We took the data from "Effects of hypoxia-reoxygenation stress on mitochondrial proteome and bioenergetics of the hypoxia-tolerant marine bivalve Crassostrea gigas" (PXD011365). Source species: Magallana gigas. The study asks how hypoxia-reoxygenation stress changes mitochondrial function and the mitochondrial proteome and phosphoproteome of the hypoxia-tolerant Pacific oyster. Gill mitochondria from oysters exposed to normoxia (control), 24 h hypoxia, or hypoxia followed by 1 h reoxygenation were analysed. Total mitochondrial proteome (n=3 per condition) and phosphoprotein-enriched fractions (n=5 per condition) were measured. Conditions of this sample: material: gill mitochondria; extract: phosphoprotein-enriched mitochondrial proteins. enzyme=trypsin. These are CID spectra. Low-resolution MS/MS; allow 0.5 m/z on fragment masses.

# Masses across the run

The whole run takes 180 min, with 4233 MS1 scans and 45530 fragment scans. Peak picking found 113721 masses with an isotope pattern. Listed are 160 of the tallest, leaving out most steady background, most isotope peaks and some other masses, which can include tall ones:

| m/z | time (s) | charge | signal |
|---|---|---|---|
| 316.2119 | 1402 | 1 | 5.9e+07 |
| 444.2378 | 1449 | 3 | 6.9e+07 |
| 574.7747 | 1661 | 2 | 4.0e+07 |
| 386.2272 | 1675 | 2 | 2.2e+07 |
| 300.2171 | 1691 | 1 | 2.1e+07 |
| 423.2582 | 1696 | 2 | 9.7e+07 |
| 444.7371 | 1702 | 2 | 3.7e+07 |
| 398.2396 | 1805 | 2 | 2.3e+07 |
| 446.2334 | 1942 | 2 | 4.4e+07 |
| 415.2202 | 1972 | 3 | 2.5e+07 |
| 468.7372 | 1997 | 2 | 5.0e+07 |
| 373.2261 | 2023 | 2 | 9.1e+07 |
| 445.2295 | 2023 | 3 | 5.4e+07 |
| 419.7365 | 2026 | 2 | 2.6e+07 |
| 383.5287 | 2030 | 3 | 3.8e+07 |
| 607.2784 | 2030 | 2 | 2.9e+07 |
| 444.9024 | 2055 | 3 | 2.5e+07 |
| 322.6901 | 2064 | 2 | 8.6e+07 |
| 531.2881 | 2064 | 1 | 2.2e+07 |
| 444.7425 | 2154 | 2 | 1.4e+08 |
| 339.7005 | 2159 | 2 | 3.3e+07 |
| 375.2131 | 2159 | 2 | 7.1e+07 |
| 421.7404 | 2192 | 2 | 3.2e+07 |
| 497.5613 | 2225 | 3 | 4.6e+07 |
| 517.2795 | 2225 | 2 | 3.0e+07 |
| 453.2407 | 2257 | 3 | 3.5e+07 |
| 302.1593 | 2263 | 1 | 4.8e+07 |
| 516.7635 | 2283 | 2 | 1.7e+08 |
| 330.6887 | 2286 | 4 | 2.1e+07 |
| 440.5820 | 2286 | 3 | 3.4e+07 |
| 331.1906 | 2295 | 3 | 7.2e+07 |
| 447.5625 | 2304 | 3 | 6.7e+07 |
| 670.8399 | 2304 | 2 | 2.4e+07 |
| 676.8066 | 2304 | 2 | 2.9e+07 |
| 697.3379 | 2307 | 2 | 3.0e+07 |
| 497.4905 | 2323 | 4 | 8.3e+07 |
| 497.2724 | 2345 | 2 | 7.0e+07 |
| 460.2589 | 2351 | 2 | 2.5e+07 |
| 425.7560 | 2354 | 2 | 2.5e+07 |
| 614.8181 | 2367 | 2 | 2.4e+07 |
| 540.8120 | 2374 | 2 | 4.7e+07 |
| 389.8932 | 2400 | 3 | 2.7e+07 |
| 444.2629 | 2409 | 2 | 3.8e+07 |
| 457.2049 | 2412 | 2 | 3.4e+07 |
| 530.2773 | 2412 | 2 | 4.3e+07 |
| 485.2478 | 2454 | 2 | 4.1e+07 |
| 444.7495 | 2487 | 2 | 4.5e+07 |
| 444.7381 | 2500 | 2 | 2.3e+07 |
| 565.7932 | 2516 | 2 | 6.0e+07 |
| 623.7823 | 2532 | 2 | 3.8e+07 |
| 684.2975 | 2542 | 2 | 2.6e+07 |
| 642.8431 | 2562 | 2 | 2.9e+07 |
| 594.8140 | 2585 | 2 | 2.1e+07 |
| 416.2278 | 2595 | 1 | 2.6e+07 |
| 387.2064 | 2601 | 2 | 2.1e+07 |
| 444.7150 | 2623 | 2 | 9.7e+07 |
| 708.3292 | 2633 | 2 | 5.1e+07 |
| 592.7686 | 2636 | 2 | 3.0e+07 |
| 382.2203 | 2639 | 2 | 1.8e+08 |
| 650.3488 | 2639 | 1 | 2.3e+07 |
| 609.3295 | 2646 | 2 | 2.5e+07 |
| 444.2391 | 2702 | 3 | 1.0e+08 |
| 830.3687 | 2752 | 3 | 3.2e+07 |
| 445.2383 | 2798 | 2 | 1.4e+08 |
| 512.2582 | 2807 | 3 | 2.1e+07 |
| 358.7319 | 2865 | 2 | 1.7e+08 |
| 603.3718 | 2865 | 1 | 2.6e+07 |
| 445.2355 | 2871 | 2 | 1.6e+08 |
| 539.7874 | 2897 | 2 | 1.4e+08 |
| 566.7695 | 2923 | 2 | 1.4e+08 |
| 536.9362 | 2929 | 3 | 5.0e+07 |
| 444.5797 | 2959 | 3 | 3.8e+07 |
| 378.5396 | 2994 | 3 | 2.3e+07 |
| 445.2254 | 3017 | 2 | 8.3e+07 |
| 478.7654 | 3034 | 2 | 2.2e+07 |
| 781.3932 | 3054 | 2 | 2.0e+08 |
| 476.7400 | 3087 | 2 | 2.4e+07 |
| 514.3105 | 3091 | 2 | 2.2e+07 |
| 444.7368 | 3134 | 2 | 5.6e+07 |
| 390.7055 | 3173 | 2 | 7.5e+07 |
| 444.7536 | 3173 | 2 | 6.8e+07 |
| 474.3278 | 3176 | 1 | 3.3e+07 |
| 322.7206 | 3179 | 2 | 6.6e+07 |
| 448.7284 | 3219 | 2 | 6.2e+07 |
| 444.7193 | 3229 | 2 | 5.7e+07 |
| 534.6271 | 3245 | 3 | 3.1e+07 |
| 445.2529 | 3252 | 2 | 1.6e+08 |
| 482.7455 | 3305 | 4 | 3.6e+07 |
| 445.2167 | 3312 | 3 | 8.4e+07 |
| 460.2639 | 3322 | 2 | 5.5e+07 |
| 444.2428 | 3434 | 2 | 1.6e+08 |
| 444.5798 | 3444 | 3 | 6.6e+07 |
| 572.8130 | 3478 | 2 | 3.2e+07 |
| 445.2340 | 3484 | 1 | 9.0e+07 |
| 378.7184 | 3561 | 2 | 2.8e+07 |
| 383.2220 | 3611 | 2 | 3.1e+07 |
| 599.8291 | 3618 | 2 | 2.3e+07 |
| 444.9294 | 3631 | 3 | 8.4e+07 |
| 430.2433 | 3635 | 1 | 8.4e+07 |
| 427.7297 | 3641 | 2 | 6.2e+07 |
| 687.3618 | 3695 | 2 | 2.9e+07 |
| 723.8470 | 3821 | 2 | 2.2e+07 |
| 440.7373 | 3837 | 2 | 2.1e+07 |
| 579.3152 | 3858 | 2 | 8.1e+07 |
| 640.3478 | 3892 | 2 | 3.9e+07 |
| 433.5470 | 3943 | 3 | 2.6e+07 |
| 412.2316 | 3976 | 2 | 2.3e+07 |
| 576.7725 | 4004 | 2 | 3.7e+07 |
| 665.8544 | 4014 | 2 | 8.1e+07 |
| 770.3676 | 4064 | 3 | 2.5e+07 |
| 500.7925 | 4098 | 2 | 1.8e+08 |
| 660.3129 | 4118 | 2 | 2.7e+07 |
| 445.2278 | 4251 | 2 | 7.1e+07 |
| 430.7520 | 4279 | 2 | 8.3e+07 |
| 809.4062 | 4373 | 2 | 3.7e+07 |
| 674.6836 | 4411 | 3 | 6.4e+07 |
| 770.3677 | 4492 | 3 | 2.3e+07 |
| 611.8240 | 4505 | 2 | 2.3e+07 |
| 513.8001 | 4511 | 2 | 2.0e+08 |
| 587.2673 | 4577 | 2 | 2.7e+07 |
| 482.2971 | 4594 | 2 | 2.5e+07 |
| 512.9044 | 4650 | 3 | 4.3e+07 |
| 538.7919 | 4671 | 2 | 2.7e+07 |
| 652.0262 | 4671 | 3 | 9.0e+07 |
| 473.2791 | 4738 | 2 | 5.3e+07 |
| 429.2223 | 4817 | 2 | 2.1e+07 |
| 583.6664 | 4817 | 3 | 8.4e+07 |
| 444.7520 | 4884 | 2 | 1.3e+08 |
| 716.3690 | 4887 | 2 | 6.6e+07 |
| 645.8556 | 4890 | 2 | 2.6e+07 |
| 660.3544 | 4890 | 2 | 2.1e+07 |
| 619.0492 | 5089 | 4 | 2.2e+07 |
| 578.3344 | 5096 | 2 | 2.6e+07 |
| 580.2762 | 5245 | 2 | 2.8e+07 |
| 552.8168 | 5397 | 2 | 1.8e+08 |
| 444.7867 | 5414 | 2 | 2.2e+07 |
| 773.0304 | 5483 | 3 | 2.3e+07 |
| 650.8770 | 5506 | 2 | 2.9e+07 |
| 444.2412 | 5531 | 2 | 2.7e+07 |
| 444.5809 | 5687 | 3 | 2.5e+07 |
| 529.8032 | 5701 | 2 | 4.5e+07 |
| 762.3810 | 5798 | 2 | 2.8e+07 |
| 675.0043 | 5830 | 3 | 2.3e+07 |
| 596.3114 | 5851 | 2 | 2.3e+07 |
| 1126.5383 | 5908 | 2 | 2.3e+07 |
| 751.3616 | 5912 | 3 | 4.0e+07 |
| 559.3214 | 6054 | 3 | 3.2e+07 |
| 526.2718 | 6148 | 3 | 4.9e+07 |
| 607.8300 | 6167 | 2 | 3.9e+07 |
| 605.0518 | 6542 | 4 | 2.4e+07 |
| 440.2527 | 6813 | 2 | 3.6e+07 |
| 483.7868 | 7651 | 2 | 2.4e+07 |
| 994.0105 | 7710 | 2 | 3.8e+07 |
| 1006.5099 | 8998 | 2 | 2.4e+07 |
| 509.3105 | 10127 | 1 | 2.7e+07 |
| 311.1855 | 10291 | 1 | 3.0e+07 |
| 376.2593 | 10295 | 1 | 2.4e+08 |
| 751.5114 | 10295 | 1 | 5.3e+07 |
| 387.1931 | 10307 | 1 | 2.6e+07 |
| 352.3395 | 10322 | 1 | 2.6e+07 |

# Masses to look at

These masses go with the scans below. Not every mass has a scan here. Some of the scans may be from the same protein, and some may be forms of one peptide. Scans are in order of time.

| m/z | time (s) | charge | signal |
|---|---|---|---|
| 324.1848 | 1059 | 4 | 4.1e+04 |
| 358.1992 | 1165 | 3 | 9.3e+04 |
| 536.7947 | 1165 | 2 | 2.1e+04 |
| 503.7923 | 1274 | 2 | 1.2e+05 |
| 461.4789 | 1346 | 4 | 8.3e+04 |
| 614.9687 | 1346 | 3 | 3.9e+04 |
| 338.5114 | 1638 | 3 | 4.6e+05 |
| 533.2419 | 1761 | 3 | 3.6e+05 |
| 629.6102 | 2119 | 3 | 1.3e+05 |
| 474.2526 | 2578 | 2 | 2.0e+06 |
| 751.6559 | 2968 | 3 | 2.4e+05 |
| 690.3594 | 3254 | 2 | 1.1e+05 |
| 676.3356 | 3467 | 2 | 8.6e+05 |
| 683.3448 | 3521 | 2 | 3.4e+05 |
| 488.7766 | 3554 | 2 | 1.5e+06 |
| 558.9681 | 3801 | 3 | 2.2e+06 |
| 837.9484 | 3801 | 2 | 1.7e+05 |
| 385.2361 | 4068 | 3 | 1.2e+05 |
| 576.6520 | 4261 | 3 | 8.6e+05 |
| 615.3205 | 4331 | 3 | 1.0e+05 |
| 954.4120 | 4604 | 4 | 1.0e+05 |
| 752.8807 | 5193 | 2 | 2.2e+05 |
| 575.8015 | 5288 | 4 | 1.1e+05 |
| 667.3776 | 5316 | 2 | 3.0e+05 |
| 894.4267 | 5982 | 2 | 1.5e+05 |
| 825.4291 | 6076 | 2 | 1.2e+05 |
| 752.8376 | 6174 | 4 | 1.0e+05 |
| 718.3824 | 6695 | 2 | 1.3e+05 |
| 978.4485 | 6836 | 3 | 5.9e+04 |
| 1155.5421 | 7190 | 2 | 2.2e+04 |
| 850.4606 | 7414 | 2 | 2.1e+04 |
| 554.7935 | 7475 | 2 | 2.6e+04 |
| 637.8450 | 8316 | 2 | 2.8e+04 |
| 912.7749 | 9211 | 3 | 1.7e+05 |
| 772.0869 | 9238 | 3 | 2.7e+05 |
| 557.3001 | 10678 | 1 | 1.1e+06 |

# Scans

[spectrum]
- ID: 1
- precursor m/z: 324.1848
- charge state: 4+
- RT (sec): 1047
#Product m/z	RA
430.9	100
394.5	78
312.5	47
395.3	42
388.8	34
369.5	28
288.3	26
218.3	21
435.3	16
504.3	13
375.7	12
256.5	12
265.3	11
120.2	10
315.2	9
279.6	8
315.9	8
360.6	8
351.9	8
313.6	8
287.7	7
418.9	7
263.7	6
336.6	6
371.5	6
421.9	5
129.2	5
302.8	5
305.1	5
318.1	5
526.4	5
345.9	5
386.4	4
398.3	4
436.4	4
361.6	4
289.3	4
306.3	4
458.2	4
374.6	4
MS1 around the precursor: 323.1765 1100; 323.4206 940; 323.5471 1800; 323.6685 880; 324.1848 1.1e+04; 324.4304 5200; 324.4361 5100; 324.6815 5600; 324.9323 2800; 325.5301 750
Ions assigned:
y10^3 394.5
y5^2 312.5
y6^2 369.5
b7-H2O^2 375.7
b5^2 or y7^3 279.6
y7^2 418.9
y4 526.4
b4 458.2
Proposed peptide: LKSEVNPHIEK
Probability correct: 0.98
From: Nodal modulator 3 (CGI_10024118, K1Q4H2, Magallana gigas)

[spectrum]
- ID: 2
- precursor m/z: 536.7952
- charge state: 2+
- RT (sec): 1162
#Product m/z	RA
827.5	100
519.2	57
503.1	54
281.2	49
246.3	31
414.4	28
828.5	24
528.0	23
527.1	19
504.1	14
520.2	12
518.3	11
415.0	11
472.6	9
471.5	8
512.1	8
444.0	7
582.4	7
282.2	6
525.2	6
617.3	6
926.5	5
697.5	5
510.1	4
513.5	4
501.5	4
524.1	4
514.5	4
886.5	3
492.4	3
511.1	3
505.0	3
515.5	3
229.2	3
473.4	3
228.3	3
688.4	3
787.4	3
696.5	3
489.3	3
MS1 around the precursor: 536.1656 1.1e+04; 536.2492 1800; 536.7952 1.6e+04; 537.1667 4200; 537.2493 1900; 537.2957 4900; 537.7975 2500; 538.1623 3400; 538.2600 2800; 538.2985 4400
Ions assigned:
y7 or b7 827.5
y2 246.3
y7^2 or b7^2 414.4
parent-H2O^2 528.0
y5 617.3
b8 926.5
y4 489.3
Proposed peptide: MNPIKQDVK
Probability correct: 0.99
From: Inorganic pyrophosphatase (CGI_10027722, K1Q3F4, Magallana gigas)

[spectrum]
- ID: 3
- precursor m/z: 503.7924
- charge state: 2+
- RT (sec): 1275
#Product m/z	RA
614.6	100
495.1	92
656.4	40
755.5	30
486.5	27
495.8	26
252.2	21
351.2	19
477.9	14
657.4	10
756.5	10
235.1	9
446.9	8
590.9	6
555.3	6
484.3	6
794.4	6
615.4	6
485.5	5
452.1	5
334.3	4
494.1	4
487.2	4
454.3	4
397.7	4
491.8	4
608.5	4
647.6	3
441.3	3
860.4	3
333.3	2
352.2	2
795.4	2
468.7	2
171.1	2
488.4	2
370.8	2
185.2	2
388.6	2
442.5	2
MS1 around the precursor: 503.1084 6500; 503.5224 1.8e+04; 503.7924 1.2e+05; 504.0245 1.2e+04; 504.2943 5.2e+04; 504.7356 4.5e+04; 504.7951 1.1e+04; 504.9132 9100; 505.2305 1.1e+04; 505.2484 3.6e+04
Ions assigned:
parent-H2O^2 495.1
y6 656.4
y7 755.5
b2 252.2
b3 351.2
y6+i 657.4
y7+i 756.5
b2-NH3 235.1
y8^2 446.9
y5 555.3
y4 484.3
b4 452.1
b3-H2O 333.3
b3+i 352.2
Proposed peptide: NHVTAPVIR
Probability correct: 0.99
From: Phospholipid-transporting ATPase (A0A8W8KR42, Magallana gigas)

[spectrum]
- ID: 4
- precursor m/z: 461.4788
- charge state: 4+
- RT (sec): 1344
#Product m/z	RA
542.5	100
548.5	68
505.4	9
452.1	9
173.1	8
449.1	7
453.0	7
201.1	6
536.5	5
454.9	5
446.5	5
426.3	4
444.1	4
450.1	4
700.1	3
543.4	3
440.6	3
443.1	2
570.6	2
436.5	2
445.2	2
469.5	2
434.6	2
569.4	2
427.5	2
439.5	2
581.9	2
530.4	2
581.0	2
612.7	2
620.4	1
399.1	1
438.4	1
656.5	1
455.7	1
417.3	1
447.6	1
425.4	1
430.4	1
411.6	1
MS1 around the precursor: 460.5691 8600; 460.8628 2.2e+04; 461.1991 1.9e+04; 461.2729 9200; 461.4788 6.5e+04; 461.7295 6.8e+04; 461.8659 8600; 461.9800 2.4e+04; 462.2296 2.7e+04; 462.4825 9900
Ions assigned:
b10^2 or y14-H2O^3 542.5
y14^3 548.5
y8^2 or y13^3 505.4
a2 173.1
b2 201.1
y12^2 700.1
Proposed peptide: TVEDSSSQIHVNKENR
Probability correct: 0.99
From: SH3 domain-containing protein (A0A8W8I9T0, Magallana gigas)

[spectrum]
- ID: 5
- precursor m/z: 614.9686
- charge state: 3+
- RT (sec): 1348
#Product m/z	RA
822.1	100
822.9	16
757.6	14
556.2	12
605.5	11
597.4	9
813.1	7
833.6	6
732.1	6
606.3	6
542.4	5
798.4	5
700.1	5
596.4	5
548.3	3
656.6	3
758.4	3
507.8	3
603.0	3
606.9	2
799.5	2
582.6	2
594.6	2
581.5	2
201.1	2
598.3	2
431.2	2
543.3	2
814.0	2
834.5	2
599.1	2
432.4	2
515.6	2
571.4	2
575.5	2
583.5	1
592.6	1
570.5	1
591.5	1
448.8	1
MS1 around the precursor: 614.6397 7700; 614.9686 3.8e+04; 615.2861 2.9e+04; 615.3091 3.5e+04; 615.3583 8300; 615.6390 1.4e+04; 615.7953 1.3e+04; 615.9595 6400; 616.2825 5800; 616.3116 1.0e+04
Ions assigned:
y14^2 822.1
y13^2 757.6
y12^2 700.1
y11^2 656.6
y15^3 581.5
b2 201.1
Proposed peptide: TVEDSSSQIHVNKENR
Probability correct: 0.99
From: SH3 domain-containing protein (A0A8W8I9T0, Magallana gigas)

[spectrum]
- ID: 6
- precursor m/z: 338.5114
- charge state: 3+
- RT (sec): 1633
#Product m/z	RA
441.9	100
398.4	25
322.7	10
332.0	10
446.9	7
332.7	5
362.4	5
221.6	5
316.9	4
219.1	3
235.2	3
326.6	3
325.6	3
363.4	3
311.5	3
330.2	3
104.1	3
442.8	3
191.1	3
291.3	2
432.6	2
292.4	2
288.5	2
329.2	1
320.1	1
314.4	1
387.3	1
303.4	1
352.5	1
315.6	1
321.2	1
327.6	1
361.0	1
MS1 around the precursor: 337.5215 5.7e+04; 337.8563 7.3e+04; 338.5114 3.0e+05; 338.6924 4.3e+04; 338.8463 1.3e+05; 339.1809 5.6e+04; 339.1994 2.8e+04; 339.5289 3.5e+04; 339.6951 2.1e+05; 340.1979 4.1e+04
Ions assigned:
y8^2 441.9
y7^2 398.4
b2 219.1
a2 191.1
Proposed peptide: MSAAEHVLR
Probability correct: 0.99
From: Gamma-glutamyltranspeptidase 1 (A0A8W8LAC5, Magallana gigas)

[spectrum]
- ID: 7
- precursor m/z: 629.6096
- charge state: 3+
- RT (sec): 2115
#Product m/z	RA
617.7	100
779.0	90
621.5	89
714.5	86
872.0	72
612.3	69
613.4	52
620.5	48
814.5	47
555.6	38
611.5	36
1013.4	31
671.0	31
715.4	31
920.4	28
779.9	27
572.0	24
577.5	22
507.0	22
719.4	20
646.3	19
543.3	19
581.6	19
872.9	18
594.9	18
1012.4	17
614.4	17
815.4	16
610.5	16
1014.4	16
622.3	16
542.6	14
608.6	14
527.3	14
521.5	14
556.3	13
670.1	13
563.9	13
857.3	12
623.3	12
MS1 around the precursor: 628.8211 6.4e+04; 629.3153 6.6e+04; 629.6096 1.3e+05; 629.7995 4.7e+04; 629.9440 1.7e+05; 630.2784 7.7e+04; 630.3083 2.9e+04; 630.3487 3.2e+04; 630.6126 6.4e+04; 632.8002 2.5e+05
Ions assigned:
b13^2 617.7
y14^2 779.0
y11^2 621.5
y13^2 714.5
y16^2 872.0
y15^2 814.5
y12^2 671.0
b7 646.3
y9^2 527.3
Proposed peptide: GSDAESVSTGNDNKFC(+57.02)AK
Probability correct: 0.90
From: Nodal modulator 3 (CGI_10024118, K1Q4H2, Magallana gigas)

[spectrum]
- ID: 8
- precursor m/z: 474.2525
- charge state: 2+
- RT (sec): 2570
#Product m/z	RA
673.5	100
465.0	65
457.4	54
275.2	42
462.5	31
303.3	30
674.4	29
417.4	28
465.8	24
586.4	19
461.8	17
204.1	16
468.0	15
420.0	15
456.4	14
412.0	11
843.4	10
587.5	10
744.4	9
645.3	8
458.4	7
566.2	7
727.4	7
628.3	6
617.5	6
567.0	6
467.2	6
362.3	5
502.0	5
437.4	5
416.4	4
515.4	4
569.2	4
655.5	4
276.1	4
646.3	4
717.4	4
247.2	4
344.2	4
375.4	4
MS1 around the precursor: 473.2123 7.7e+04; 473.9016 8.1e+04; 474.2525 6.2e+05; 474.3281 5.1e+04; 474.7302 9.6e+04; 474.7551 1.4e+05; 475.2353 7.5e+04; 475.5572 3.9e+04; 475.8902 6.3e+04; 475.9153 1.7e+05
Ions assigned:
y7 673.5
parent-H2O^2 465.0
b2 275.2
y3 303.3
y7+i 674.4
y8^2 417.4
y6 586.4
y2 204.1
y5-NH3 456.4
y6+i 587.5
b7 744.4
b6 645.3
b7-NH3 727.4
b6-NH3 628.3
b3 362.3
y4 416.4
y7-H2O 655.5
b6+i 646.3
a2 247.2
b3-H2O 344.2
Proposed peptide: NC(+57.02)SLGIVGK
Probability correct: 0.99
From: Proteasome subunit alpha type (A0A8W8J9B0, Magallana gigas)

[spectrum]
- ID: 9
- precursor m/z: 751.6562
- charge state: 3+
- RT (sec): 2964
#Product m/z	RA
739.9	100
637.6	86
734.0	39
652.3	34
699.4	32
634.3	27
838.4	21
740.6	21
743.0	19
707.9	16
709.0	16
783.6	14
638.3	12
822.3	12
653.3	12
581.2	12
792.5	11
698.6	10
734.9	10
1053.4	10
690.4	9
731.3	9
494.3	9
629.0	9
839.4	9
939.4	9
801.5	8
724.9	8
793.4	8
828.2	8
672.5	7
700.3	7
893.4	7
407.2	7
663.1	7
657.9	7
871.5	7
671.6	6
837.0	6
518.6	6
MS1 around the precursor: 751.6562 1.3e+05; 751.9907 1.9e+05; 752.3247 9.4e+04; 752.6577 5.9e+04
Ions assigned:
y6 652.3
b12-H2O^2 699.4
y6-H2O 634.3
y8 838.4
b13-H2O^2 743.0
b7-H2O 822.3
y6+i 653.3
y5 581.2
y15^2 or b14-H2O^2 792.5
y10 or b9-H2O 1053.4
y4 494.3
y8+i 839.4
y9 939.4
b14^2 801.5
b8-H2O 893.4
y3 407.2
b11^2 657.9
b16-H2O^2 871.5
b15^2 837.0
Proposed peptide: EC(+71.04)DNHGIAC(+57.02)ENTSVASSPYK
Probability correct: 0.35
From: Inorganic pyrophosphatase (CGI_10027722, K1Q3F4, Magallana gigas), if the peptide is right

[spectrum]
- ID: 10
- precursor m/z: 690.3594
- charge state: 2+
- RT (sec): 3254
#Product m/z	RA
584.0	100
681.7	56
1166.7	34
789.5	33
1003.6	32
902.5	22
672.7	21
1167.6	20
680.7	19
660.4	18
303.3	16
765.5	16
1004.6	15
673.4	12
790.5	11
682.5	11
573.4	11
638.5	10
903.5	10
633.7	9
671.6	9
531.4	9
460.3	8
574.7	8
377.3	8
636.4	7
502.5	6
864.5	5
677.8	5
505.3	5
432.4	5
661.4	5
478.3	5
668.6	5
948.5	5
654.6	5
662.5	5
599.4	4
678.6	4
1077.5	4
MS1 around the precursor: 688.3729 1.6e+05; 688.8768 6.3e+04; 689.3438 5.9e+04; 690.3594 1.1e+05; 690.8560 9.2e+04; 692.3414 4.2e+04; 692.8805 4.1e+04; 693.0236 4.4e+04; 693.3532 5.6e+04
Ions assigned:
y9^2 584.0
parent-H2O^2 681.7
y9 1166.7
y6 789.5
y8 1003.6
y7 902.5
y9+i 1167.6
y5 660.4
y2 303.3
y8+i 1004.6
y6+i 790.5
b5-H2O 573.4
y7+i 903.5
y10^2 633.7
y4 531.4
b4-H2O 460.3
b3 377.3
y8^2 502.5
y3 432.4
y5+i 661.4
b4 478.3
b8 948.5
b9 1077.5
Proposed peptide: NVYTIEEVEKR
Probability correct: 0.99
From: Acyl carrier protein (A0A8W8J9R2, Magallana gigas)

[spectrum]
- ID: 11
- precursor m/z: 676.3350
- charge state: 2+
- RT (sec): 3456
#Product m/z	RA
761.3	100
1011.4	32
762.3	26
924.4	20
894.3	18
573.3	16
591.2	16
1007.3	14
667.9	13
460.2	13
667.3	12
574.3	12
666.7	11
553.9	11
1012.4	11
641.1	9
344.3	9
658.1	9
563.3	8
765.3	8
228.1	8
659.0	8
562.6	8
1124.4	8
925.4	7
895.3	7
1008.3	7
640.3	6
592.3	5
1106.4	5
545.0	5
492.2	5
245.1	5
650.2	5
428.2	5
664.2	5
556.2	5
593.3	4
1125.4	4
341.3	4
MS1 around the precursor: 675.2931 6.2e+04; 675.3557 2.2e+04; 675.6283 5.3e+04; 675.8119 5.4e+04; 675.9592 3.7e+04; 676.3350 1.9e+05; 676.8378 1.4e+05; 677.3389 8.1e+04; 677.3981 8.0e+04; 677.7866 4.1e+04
Ions assigned:
y7 761.3
y9 1011.4
y7+i 762.3
y8 924.4
b5-H2O 573.3
b5 591.2
parent-H2O^2 667.3
y10-H2O^2 553.9
y9+i 1012.4
a5 563.3
b2 228.1
y10 1124.4
y8+i 925.4
b5+i 592.3
y10-H2O 1106.4
y4 492.2
b4 428.2
y6 664.2
y5 593.3
y10+i 1125.4
b3 341.3
Proposed peptide: LNISYPATGC(+57.02)QK
Probability correct: 0.99
From: 40S ribosomal protein S6 (A0A8W8I4X4, Magallana gigas)

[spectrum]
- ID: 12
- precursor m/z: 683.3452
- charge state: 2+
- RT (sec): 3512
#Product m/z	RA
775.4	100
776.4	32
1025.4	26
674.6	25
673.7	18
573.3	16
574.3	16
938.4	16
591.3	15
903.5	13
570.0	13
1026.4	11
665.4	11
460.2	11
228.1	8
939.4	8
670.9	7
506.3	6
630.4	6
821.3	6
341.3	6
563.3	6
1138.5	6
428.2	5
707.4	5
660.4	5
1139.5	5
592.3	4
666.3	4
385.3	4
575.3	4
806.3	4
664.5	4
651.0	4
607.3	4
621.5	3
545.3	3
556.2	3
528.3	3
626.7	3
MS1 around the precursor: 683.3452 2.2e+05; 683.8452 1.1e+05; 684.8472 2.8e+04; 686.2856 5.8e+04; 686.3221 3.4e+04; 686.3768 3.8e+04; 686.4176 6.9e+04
Compared with scan 11, this peptide measures about 14.02 Da heavier. Recurring here: scan 11's b2, b3, b4 and b5. Moved by the same mass: scan 11's y4 to 506.3, y5 to 607.3, y7 to 775.4, y8 to 938.4, y9 to 1025.4.
Ions assigned:
y7 775.4
y7+i 776.4
y9 1025.4
parent-H2O^2 674.6
b5-H2O 573.3
y8 938.4
b5 591.3
y10^2 570.0
y9+i 1026.4
b2 228.1
y8+i 939.4
y4 506.3
b3 341.3
a5 563.3
y10 1138.5
b4 428.2
y10+i 1139.5
b5+i 592.3
y5 607.3
Proposed peptide: LNISYPATGC(+71.04)QK
Probability correct: 0.70
From: 40S ribosomal protein S6 (A0A8W8I4X4, Magallana gigas), if the peptide is right

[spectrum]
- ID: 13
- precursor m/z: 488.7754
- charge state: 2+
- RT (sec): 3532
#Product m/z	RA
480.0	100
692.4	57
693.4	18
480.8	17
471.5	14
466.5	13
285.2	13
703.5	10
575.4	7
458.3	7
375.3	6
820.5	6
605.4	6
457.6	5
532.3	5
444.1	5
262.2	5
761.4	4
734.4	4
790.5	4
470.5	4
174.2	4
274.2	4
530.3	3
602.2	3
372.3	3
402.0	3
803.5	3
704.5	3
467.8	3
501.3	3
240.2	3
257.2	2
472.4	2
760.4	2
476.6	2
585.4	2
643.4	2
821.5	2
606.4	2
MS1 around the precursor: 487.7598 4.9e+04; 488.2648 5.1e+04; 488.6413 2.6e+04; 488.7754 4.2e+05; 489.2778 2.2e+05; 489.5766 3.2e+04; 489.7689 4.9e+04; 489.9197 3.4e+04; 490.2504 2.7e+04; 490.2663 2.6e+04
Ions assigned:
parent-H2O^2 480.0
y6 703.5
y2 262.2
y7 790.5
b3 274.2
y6+i 704.5
Proposed peptide: EGSTKVLSR
Probability correct: 0.75
Competing matches: RKSETSLR (0.10)
From: Ig-like domain-containing protein (A0A8W8L4H9, Magallana gigas), if the peptide is right

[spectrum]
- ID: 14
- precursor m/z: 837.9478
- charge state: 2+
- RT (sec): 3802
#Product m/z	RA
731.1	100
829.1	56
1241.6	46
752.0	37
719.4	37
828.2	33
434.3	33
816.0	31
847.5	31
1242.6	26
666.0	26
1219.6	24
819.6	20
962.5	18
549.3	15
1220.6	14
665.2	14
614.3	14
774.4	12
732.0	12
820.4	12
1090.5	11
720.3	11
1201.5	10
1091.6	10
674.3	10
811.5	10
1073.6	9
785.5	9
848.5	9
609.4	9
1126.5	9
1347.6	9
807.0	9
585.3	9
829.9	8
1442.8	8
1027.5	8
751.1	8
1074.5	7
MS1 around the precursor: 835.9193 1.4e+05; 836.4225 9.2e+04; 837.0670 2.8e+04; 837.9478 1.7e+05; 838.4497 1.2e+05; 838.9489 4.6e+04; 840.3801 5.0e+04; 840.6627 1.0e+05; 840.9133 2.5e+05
Ions assigned:
y13^2 731.1
parent-H2O^2 829.1
b11 1241.6
y7 719.4
y4 434.3
y8 847.5
b11+i 1242.6
y11 1219.6
y9 962.5
y5 549.3
y11+i 1220.6
y10 1090.5
y7+i 720.3
y11-H2O 1201.5
y10+i 1091.6
y12^2 674.3
y8+i 848.5
b10 1126.5
y12 1347.6
b5 585.3
y13-H2O 1442.8
Proposed peptide: TIIQEQDKGLDSLSK
Probability correct: 0.99
From: Syntaxin-8 (A0A8W8I630, Magallana gigas)

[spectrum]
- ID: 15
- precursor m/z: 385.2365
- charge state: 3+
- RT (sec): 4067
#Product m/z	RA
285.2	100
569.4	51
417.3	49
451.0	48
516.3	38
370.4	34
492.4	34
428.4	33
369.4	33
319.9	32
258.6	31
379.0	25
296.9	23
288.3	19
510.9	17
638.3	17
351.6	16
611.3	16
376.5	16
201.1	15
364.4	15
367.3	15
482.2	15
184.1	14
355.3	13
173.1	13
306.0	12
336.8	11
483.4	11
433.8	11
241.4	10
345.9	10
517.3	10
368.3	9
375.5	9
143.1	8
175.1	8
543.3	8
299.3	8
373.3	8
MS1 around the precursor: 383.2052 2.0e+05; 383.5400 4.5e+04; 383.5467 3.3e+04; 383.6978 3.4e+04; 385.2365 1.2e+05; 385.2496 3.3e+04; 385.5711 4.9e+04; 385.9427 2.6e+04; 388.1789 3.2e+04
Ions assigned:
b6^2 285.2
b6 569.4
b7-H2O^2 319.9
y2 288.3
b7-H2O 638.3
b2 201.1
a2 173.1
y6^2 336.8
b9^2 433.8
y1 175.1
Proposed peptide: SLPAISSPLIR
Probability correct: 0.99
From: DEAD/DEAH-box helicase domain-containing protein (A0A8W8KTZ8, Magallana gigas)

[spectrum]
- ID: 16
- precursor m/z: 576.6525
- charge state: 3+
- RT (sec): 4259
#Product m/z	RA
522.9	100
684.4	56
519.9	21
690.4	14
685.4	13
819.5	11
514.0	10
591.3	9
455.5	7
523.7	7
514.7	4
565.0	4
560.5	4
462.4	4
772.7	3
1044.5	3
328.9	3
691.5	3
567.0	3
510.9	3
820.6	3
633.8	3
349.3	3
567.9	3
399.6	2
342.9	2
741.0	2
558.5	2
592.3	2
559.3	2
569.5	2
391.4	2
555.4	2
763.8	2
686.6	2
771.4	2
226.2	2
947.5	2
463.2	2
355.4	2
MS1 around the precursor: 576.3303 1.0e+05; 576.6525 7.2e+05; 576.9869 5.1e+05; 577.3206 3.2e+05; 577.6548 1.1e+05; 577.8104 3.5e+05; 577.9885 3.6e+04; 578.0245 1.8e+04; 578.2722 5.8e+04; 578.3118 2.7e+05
Ions assigned:
y9^2 522.9
b6 684.4
b9^2 519.9
y6 690.4
b6+i 685.4
y7 819.5
y9-H2O^2 514.0
y5 591.3
b8^2 455.5
b10-H2O^2 560.5
y4 462.4
y13^2 772.7
y9 1044.5
y6+i 691.5
b9-H2O^2 510.9
y7+i 820.6
b11^2 633.8
y3 349.3
b6^2 342.9
b13^2 741.0
y5+i 592.3
b10^2 569.5
b7^2 391.4
y8 947.5
Proposed peptide: ALRETLPQEVELTTK
Probability correct: 0.90
From: Proteasome subunit alpha type (A0A8W8J9B0, Magallana gigas)

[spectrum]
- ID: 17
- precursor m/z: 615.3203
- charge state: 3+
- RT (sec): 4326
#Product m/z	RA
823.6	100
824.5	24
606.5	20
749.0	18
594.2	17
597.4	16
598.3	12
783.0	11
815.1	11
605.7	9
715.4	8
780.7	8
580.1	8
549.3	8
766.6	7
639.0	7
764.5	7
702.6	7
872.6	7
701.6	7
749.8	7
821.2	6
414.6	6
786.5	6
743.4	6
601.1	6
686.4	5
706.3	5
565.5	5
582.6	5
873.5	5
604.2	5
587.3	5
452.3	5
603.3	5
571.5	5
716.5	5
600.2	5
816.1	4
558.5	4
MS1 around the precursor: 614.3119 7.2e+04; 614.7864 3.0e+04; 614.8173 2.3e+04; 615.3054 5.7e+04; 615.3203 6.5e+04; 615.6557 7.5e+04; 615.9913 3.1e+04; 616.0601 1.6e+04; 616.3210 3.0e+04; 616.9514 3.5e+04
Ions assigned:
y13^2 823.6
y12^2 766.6
b12^2 764.5
y7 872.6
y6 686.4
y5 558.5
Proposed peptide: VVNEC(+57.02)NKQWQQLIGK
Probability correct: 0.99
From: Inorganic pyrophosphatase (CGI_10027722, K1Q3F4, Magallana gigas)

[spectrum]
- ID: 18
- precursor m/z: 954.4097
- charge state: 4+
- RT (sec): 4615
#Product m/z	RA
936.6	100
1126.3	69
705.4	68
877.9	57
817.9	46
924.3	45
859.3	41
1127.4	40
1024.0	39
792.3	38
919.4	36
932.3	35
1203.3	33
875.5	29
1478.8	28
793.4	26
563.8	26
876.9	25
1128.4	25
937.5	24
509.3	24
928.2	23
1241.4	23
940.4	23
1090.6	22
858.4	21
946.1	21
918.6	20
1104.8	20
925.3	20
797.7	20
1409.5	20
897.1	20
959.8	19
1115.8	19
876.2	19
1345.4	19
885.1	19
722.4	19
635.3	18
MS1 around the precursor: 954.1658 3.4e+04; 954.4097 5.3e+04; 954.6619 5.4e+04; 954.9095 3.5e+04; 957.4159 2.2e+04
Ions assigned:
y10 1126.3
y13^2 or b8-NH3 705.4
y15^2 817.9
b10 924.3
y7 859.3
y10+i 1127.4
b16^2 792.3
b24^2 1203.3
y16^2 875.5
y10^2 563.8
y11 1241.4
b22^2 1090.6
b10+i 925.3
y13 1409.5
y18^2 959.8
y21^2 1115.8
b18^2 885.1
b8 722.4
Proposed peptide: AAPPADQAAMDTQEGEGQQPADPQPADPAVEEQGMEH selected as M+1
Probability correct: 0.40
Competing matches: AAPPADQAAMDTQEGEGQQ(+0.98)PADPQPADPAVEEQGMEH (0.25); AAPPADQAAMDTQEGEGQQPADPQ(+0.98)PADPAVEEQGMEH (0.10); AAPPADQAAMDTQ(+0.98)EGEGQQPADPQPADPAVEEQGMEH (0.05)
From: Proteasome subunit alpha type (A0A8W8J9B0, Magallana gigas), if the peptide is right

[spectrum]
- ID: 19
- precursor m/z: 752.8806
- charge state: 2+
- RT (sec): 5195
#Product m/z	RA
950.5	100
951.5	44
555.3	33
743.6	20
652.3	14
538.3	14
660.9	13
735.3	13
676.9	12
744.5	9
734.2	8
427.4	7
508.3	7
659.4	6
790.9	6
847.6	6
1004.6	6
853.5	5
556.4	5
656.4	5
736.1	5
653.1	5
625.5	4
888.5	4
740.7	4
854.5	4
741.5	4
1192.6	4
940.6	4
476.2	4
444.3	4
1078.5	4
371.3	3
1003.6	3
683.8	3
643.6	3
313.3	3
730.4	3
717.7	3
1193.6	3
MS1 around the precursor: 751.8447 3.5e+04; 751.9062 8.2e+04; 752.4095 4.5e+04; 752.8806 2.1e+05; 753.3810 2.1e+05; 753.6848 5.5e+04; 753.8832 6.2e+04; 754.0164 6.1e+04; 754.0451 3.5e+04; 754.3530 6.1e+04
Ions assigned:
y8 950.5
y8+i 951.5
b5 555.3
parent-H2O^2 743.6
b6 652.3
b5-NH3 538.3
y11^2 660.9
y4 508.3
y7 853.5
b5+i 556.4
y10 1192.6
y9 1078.5
b3 313.3
y10+i 1193.6
Proposed peptide: ALQNQPPTFDAFR
Probability correct: 0.99
From: ELMO domain-containing protein (A0A8W8JMF7, Magallana gigas)

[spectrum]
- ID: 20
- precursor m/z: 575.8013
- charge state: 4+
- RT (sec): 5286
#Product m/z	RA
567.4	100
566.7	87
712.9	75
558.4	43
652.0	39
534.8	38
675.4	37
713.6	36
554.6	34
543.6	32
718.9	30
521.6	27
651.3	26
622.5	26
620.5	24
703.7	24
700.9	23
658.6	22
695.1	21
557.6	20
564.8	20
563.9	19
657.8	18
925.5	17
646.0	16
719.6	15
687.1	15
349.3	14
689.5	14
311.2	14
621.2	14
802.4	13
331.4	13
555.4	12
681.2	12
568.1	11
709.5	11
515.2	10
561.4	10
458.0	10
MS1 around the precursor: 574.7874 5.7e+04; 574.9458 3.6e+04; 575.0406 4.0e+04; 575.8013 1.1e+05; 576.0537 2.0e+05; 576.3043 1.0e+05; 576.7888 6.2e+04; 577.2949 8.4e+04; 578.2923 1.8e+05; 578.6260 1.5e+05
Ions assigned: -
Proposed peptide: no confident match

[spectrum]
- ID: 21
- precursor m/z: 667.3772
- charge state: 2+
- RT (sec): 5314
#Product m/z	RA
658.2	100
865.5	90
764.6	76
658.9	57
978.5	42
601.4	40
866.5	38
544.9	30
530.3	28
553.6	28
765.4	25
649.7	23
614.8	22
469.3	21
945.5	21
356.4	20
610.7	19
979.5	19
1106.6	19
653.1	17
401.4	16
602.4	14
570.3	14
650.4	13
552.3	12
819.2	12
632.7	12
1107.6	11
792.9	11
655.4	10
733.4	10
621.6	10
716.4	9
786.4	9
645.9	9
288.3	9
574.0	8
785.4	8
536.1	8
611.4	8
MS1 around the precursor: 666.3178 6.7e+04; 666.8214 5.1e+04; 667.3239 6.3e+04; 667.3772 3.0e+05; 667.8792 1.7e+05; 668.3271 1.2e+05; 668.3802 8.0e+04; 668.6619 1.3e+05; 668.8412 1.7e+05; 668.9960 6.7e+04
Ions assigned:
parent-H2O^2 658.2
y7 865.5
y6 764.6
y8 978.5
y5 601.4
y7+i 866.5
y9-H2O^2 544.9
y4 530.3
y6+i 765.4
b4 469.3
b3 356.4
y8+i 979.5
y9 1106.6
y3 401.4
y5+i 602.4
b5 570.3
b5-H2O 552.3
y9+i 1107.6
b6 733.4
b6-NH3 716.4
b7-H2O 786.4
y2 288.3
Proposed peptide: LNQLTYAEIIR
Probability correct: 0.99
From: ELMO domain-containing protein (A0A8W8JMF7, Magallana gigas)

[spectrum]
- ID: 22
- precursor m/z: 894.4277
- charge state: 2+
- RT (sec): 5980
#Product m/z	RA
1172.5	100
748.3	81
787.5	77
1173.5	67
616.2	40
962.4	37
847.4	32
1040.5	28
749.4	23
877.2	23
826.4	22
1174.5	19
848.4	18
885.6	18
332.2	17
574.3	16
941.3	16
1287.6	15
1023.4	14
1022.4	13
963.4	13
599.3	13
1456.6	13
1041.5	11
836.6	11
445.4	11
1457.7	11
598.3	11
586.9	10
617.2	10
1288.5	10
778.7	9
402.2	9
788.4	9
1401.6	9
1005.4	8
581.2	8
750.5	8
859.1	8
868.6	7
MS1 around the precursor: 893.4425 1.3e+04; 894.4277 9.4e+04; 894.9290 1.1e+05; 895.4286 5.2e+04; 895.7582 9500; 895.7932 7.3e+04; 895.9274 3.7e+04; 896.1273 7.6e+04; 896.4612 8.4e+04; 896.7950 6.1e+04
Ions assigned:
y10 1172.5
y6 748.3
y14^2 787.5
y10+i 1173.5
b6 616.2
y8 962.4
y7 847.4
b10 1040.5
y6+i 749.4
b8 826.4
y7+i 848.4
parent-H2O^2 885.6
y3 332.2
y5 574.3
b9 941.3
y11 1287.6
b10-NH3 1023.4
b10-H2O 1022.4
y8+i 963.4
b6-NH3 599.3
b13 1456.6
b10+i 1041.5
y4 445.4
b13+i 1457.7
b6-H2O 598.3
y10^2 586.9
b6+i 617.2
y11+i 1288.5
y12 1401.6
Proposed peptide: TLGDNDPLDVC(+71.04)EIGQK
Probability correct: 0.90
From: Inorganic pyrophosphatase (CGI_10027722, K1Q3F4, Magallana gigas)

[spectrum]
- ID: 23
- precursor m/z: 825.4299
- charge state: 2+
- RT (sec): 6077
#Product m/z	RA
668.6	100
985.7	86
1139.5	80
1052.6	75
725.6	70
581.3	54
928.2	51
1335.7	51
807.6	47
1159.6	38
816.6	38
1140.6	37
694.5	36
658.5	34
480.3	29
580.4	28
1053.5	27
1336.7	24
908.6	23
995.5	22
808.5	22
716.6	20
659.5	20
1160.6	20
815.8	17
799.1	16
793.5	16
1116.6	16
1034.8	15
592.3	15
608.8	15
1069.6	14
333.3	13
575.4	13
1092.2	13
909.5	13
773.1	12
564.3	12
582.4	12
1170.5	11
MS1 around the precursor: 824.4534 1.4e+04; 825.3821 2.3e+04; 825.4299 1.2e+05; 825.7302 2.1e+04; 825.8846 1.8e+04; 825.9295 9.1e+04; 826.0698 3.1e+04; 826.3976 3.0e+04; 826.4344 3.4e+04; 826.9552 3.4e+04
Ions assigned:
y13^2 668.6
y11 1139.5
y10 1052.6
y14^2 725.6
y5 581.3
y13 1335.7
parent-H2O^2 816.6
y11+i 1140.6
y6 694.5
y4 480.3
b6-H2O 580.4
y10+i 1053.5
y13+i 1336.7
y8 908.6
y9 995.5
y14-H2O^2 716.6
y7 793.5
b11 1069.6
y3 333.3
y8+i 909.5
y5-NH3 564.3
y5+i 582.4
b12 1170.5
Proposed peptide: LSNPVSGSDVLTFGTR
Probability correct: 0.99
From: Origin recognition complex subunit 6 (CGI_10010486, K1P5K7, Magallana gigas)

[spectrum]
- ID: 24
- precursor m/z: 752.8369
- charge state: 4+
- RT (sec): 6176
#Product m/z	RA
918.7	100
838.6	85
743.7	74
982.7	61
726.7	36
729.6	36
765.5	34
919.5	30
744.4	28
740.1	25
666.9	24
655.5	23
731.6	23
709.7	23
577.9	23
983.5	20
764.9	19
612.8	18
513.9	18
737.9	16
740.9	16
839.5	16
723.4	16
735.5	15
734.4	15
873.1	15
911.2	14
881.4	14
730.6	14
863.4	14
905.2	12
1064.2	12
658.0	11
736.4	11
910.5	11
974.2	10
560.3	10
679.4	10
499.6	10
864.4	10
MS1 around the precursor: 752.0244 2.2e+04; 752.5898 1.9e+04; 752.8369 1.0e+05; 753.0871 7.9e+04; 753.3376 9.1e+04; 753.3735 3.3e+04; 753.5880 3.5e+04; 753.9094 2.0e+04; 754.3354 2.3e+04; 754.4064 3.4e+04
Ions assigned: -
Proposed peptide: no peptide assigned

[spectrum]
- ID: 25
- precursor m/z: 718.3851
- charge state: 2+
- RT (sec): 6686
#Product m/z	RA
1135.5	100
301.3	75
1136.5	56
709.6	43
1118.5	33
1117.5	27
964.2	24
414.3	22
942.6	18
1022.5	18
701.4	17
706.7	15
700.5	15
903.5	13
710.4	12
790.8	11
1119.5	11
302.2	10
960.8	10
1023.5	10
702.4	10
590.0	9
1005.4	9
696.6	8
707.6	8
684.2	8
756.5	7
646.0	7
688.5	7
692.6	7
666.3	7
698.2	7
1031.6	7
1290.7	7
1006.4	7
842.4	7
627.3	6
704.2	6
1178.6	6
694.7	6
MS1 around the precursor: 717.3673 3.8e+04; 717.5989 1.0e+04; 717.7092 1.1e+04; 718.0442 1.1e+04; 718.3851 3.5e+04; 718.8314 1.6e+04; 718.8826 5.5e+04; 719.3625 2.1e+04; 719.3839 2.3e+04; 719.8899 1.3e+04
Ions assigned:
b10 1135.5
y3 301.3
b10+i 1136.5
parent-H2O^2 709.6
b10-NH3 1118.5
b10-H2O 1117.5
y4 414.3
b9 1022.5
y8 903.5
b10-NH3+i 1119.5
b9+i 1023.5
y10^2 590.0
y7 756.5
y9 1031.6
y6 627.3
y10 1178.6
Proposed peptide: GTVFQFENVLPGK
Probability correct: 0.99
From: Nodal modulator 3 (CGI_10024118, K1Q4H2, Magallana gigas)

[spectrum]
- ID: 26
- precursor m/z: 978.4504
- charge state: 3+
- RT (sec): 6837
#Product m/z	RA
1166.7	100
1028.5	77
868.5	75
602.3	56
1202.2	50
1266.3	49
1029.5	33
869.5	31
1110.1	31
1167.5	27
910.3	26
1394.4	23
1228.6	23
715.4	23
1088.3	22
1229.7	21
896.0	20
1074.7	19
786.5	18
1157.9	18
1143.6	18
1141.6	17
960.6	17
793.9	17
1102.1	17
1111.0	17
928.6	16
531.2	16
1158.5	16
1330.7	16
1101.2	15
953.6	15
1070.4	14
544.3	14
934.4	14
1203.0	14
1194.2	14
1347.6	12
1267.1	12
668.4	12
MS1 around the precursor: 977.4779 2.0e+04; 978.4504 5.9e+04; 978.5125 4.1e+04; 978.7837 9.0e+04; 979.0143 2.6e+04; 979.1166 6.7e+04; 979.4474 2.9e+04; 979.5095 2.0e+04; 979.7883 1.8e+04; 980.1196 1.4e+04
Ions assigned:
b20^2 1166.7
y9 1028.5
y5 602.3
b21^2 1202.2
b22^2 1266.3
y9+i 1029.5
b19^2 1110.1
b24^2 1394.4
y6 715.4
b15^2 896.0
b18^2 1074.7
y7 786.5
y10 1143.6
b13^2 or y20^3 793.9
y4 531.2
b19-H2O^2 1101.2
b16^2 953.6
y12 1347.6
Proposed peptide: DPWGVRDEPEEFEGFDNQAIAQQQK
Probability correct: 0.90
From: Syntaxin-8 (A0A8W8I630, Magallana gigas)

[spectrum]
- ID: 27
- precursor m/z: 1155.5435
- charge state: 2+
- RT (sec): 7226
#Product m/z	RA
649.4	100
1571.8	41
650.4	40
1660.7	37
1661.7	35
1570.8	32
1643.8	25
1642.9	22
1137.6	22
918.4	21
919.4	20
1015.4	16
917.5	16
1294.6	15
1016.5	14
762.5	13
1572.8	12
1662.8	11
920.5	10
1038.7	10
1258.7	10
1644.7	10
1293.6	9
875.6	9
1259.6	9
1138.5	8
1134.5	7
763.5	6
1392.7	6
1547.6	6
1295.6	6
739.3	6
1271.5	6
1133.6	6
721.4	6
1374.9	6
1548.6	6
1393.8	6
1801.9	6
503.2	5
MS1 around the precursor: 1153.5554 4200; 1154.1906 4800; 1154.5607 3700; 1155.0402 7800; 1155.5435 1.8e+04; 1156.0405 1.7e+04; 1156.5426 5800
Ions assigned:
y5 649.4
y5+i 650.4
b14 1660.7
b14+i 1661.7
y13 1570.8
b14-NH3 1643.8
y6 762.5
y8 1038.7
y10 1258.7
b14-NH3+i 1644.7
y7 875.6
y10+i 1259.6
y6+i 763.5
b13 1547.6
b6 739.3
b11 1271.5
b6-H2O 721.4
b13+i 1548.6
y15 1801.9
Proposed peptide: YQTDC(+57.02)APNTGYYLIPLYEK selected as M+1
Probability correct: 0.90
From: Nodal modulator 3 (CGI_10024118, K1Q4H2, Magallana gigas)

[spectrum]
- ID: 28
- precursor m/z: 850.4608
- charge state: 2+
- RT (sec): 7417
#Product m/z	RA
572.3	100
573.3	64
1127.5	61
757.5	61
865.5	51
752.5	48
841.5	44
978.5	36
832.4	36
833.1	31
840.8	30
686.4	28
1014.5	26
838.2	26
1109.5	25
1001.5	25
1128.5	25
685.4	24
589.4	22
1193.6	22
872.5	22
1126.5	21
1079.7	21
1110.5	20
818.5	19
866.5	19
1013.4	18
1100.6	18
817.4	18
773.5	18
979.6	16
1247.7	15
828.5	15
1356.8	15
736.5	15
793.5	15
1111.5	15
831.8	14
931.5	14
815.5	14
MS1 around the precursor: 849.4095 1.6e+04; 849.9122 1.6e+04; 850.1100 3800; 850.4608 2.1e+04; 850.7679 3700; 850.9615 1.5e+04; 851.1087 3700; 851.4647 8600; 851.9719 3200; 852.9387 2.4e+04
Ions assigned:
y5-NH3 572.3
y7 865.5
y6 752.5
parent-H2O^2 841.5
y8 978.5
y5 589.4
y10 1193.6
y9 1079.7
b7-NH3 818.5
y7+i 866.5
b7-H2O 817.4
y8+i 979.6
y11 1356.8
b8-NH3 931.5
Proposed peptide: LTEYNTLLYTDLIK
Probability correct: 0.99
From: Phospholipase A2 (CGI_10008962, K1P6P4, Magallana gigas)

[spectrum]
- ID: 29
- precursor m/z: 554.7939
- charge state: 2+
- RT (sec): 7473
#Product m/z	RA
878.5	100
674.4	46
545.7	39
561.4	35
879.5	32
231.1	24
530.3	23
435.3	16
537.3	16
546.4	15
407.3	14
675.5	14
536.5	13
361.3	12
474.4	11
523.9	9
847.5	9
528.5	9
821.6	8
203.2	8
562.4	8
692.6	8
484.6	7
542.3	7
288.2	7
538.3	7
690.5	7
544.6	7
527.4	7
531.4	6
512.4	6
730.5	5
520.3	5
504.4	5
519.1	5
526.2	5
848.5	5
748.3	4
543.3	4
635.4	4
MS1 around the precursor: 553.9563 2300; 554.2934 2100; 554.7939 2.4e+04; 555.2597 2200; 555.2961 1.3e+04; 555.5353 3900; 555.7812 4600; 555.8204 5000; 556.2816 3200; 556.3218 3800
Ions assigned:
y7 878.5
y5 674.4
parent-H2O^2 545.7
y4 561.4
y7+i 879.5
b2 231.1
b5-H2O 530.3
b4 435.3
y5+i 675.5
y2 361.3
y3 474.4
y6 821.6
a2 203.2
y4+i 562.4
b3 288.2
b5-H2O+i 531.4
b7-H2O 730.5
a5 520.3
y8^2 504.4
b6 635.4
Proposed peptide: TEGFLSLWR
Probability correct: 0.99
From: ADP/ATP translocase (CGI_10024161, K1QYI4, Magallana gigas)

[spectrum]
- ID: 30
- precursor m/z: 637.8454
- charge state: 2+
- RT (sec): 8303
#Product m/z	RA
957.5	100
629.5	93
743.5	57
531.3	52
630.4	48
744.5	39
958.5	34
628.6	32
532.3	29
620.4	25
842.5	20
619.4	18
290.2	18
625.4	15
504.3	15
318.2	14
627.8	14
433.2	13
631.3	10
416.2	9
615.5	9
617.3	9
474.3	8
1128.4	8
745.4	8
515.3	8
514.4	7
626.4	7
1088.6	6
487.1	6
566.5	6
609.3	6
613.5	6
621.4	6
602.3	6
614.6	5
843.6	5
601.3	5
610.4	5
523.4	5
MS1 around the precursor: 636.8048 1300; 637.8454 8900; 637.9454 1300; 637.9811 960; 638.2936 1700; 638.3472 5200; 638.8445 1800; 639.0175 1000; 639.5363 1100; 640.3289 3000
Ions assigned:
y9 957.5
y7 743.5
y5 531.3
y6 630.4
y9+i 958.5
parent-H2O^2 628.6
b4 532.3
y8 842.5
a2 290.2
a4 504.3
b2 318.2
b3 433.2
y6+i 631.3
a5 617.3
y4 474.3
b4-NH3 515.3
y10 1088.6
y6-NH3 613.5
y8+i 843.6
Proposed peptide: WMDVLVGDLVK
Probability correct: 0.99
From: Phospholipid-transporting ATPase (A0A8W8KR42, Magallana gigas)

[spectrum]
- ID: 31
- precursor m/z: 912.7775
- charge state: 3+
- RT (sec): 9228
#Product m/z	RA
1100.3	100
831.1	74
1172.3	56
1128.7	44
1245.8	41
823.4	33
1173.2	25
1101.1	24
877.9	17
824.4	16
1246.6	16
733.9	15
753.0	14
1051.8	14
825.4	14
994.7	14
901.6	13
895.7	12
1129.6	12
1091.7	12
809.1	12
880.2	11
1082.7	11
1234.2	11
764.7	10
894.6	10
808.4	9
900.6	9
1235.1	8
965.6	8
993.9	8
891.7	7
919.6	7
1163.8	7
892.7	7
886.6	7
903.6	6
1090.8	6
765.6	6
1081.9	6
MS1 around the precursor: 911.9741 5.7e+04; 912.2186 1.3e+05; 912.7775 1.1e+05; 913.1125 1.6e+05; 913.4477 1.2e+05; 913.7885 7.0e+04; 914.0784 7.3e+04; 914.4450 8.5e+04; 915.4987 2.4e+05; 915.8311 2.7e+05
Ions assigned:
y20^2 1100.3
y23^3 831.1
y22^2 1172.3
y21^2 1128.7
y23^2 1245.8
y20^3 733.9
y21^3 753.0
y19^2 1051.8
y14^2 808.4
y17^2 965.6
y18^2 993.9
y8 919.6
Proposed peptide: VFFSGPN(+0.98)GNTVSPFHDIPLFANTEK
Probability correct: 0.70
Competing matches: VFFSGPNGN(+0.98)TVSPFHDIPLFANTEK (0.15)
From: Inorganic pyrophosphatase (CGI_10027722, K1Q3F4, Magallana gigas)

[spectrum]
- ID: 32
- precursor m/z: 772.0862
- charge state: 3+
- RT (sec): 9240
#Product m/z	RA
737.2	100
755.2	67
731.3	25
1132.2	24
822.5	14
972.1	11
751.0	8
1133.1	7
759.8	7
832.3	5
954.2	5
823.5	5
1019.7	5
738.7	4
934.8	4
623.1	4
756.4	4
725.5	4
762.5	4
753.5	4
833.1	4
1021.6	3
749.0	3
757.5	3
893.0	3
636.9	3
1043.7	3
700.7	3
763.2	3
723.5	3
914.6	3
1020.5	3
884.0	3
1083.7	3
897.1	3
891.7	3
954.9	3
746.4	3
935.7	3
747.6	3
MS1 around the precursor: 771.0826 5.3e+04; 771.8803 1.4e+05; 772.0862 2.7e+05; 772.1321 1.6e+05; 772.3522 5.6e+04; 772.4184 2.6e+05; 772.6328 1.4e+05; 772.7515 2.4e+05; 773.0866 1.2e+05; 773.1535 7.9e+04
Ions assigned: -
Proposed peptide: unidentified

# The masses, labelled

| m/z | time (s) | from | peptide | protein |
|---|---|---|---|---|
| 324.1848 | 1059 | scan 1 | LKSEVNPHIEK | Nodal modulator 3 (K1Q4H2) |
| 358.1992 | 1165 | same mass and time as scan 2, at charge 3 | MNPIKQDVK | Inorganic pyrophosphatase (K1Q3F4) |
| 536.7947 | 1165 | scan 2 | MNPIKQDVK | Inorganic pyrophosphatase (K1Q3F4) |
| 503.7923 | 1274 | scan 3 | NHVTAPVIR | Phospholipid-transporting ATPase (A0A8W8KR42) |
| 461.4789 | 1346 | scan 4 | TVEDSSSQIHVNKENR | SH3 domain-containing protein (A0A8W8I9T0) |
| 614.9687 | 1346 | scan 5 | TVEDSSSQIHVNKENR | SH3 domain-containing protein (A0A8W8I9T0) |
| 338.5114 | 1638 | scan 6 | MSAAEHVLR | Gamma-glutamyltranspeptidase 1 (A0A8W8LAC5) |
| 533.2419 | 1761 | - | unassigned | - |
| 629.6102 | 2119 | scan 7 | GSDAESVSTGNDNKFC(+57.02)AK | Nodal modulator 3 (K1Q4H2) |
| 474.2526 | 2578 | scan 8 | NC(+57.02)SLGIVGK | Proteasome subunit alpha type (A0A8W8J9B0) |
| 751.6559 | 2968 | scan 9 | EC(+71.04)DNHGIAC(+57.02)ENTSVASSPYK (only a guess) | Inorganic pyrophosphatase (K1Q3F4), if the peptide is right |
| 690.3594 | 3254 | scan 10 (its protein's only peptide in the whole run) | NVYTIEEVEKR | Acyl carrier protein (A0A8W8J9R2) (rests on one peptide) |
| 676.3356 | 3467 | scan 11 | LNISYPATGC(+57.02)QK | 40S ribosomal protein S6 (A0A8W8I4X4) |
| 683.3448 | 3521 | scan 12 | LNISYPATGC(+71.04)QK (uncertain) | 40S ribosomal protein S6 (A0A8W8I4X4), if the peptide is right |
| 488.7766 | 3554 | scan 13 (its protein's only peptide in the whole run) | EGSTKVLSR (uncertain) | Ig-like domain-containing protein (A0A8W8L4H9), if the peptide is right (rests on one peptide) |
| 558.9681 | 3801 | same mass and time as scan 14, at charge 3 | TIIQEQDKGLDSLSK | Syntaxin-8 (A0A8W8I630) |
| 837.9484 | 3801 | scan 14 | TIIQEQDKGLDSLSK | Syntaxin-8 (A0A8W8I630) |
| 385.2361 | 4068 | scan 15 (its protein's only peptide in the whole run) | SLPAISSPLIR | DEAD/DEAH-box helicase domain-containing protein (A0A8W8KTZ8) (rests on one peptide) |
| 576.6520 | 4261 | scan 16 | ALRETLPQEVELTTK | Proteasome subunit alpha type (A0A8W8J9B0) |
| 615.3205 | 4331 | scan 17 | VVNEC(+57.02)NKQWQQLIGK | Inorganic pyrophosphatase (K1Q3F4) |
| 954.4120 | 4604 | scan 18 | AAPPADQAAMDTQEGEGQQPADPQPADPAVEEQGMEH selected as M+1 (only a guess) | Proteasome subunit alpha type (A0A8W8J9B0), if the peptide is right |
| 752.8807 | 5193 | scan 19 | ALQNQPPTFDAFR | ELMO domain-containing protein (A0A8W8JMF7) |
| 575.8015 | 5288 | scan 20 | unassigned | - |
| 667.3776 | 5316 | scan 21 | LNQLTYAEIIR | ELMO domain-containing protein (A0A8W8JMF7) |
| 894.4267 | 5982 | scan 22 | TLGDNDPLDVC(+71.04)EIGQK | Inorganic pyrophosphatase (K1Q3F4) |
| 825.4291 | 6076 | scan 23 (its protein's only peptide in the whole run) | LSNPVSGSDVLTFGTR | Origin recognition complex subunit 6 (K1P5K7) (rests on one peptide) |
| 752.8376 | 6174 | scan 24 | unassigned | - |
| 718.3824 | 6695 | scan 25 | GTVFQFENVLPGK | Nodal modulator 3 (K1Q4H2) |
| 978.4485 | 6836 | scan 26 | DPWGVRDEPEEFEGFDNQAIAQQQK | Syntaxin-8 (A0A8W8I630) |
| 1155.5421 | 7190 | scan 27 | YQTDC(+57.02)APNTGYYLIPLYEK selected as M+1 | Nodal modulator 3 (K1Q4H2) |
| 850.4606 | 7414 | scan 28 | LTEYNTLLYTDLIK | Phospholipase A2 (K1P6P4) |
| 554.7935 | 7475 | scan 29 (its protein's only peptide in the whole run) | TEGFLSLWR | ADP/ATP translocase (K1QYI4) (rests on one peptide) |
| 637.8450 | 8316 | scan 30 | WMDVLVGDLVK | Phospholipid-transporting ATPase (A0A8W8KR42) |
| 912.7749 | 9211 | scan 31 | VFFSGPN(+0.98)GNTVSPFHDIPLFANTEK (site uncertain) | Inorganic pyrophosphatase (K1Q3F4) |
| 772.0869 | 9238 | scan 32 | unassigned | - |
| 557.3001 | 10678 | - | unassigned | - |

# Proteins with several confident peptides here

- Scans 1, 7, 25 and 27: 4 peptides of Nodal modulator 3 (CGI_10024118, K1Q4H2, Magallana gigas). These scans cover residues 194-212, 565-582, 668-680 and 1103-1113 of its 1316 residues.
- Scans 2, 17, 22 and 31: 4 peptides of Inorganic pyrophosphatase (CGI_10027722, K1Q3F4, Magallana gigas). These scans cover residues 18-42, 67-75, 114-129 and 350-364 of its 426 residues. Scan 9 may belong here too.
- Scans 3 and 30: 2 peptides of Phospholipid-transporting ATPase (A0A8W8KR42, Magallana gigas). These scans cover residues 150-160 and 455-463 of its 1190 residues.
- Scans 8 and 16: 2 peptides of Proteasome subunit alpha type (A0A8W8J9B0, Magallana gigas). These scans cover residues 194-217 of its 286 residues. Scan 18 may belong here too.
- Scans 14 and 26: 2 peptides of Syntaxin-8 (A0A8W8I630, Magallana gigas). These scans cover residues 120-159 of its 239 residues.
- Scans 19 and 21: 2 peptides of ELMO domain-containing protein (A0A8W8JMF7, Magallana gigas). These scans cover residues 490-502 and 505-515 of its 740 residues.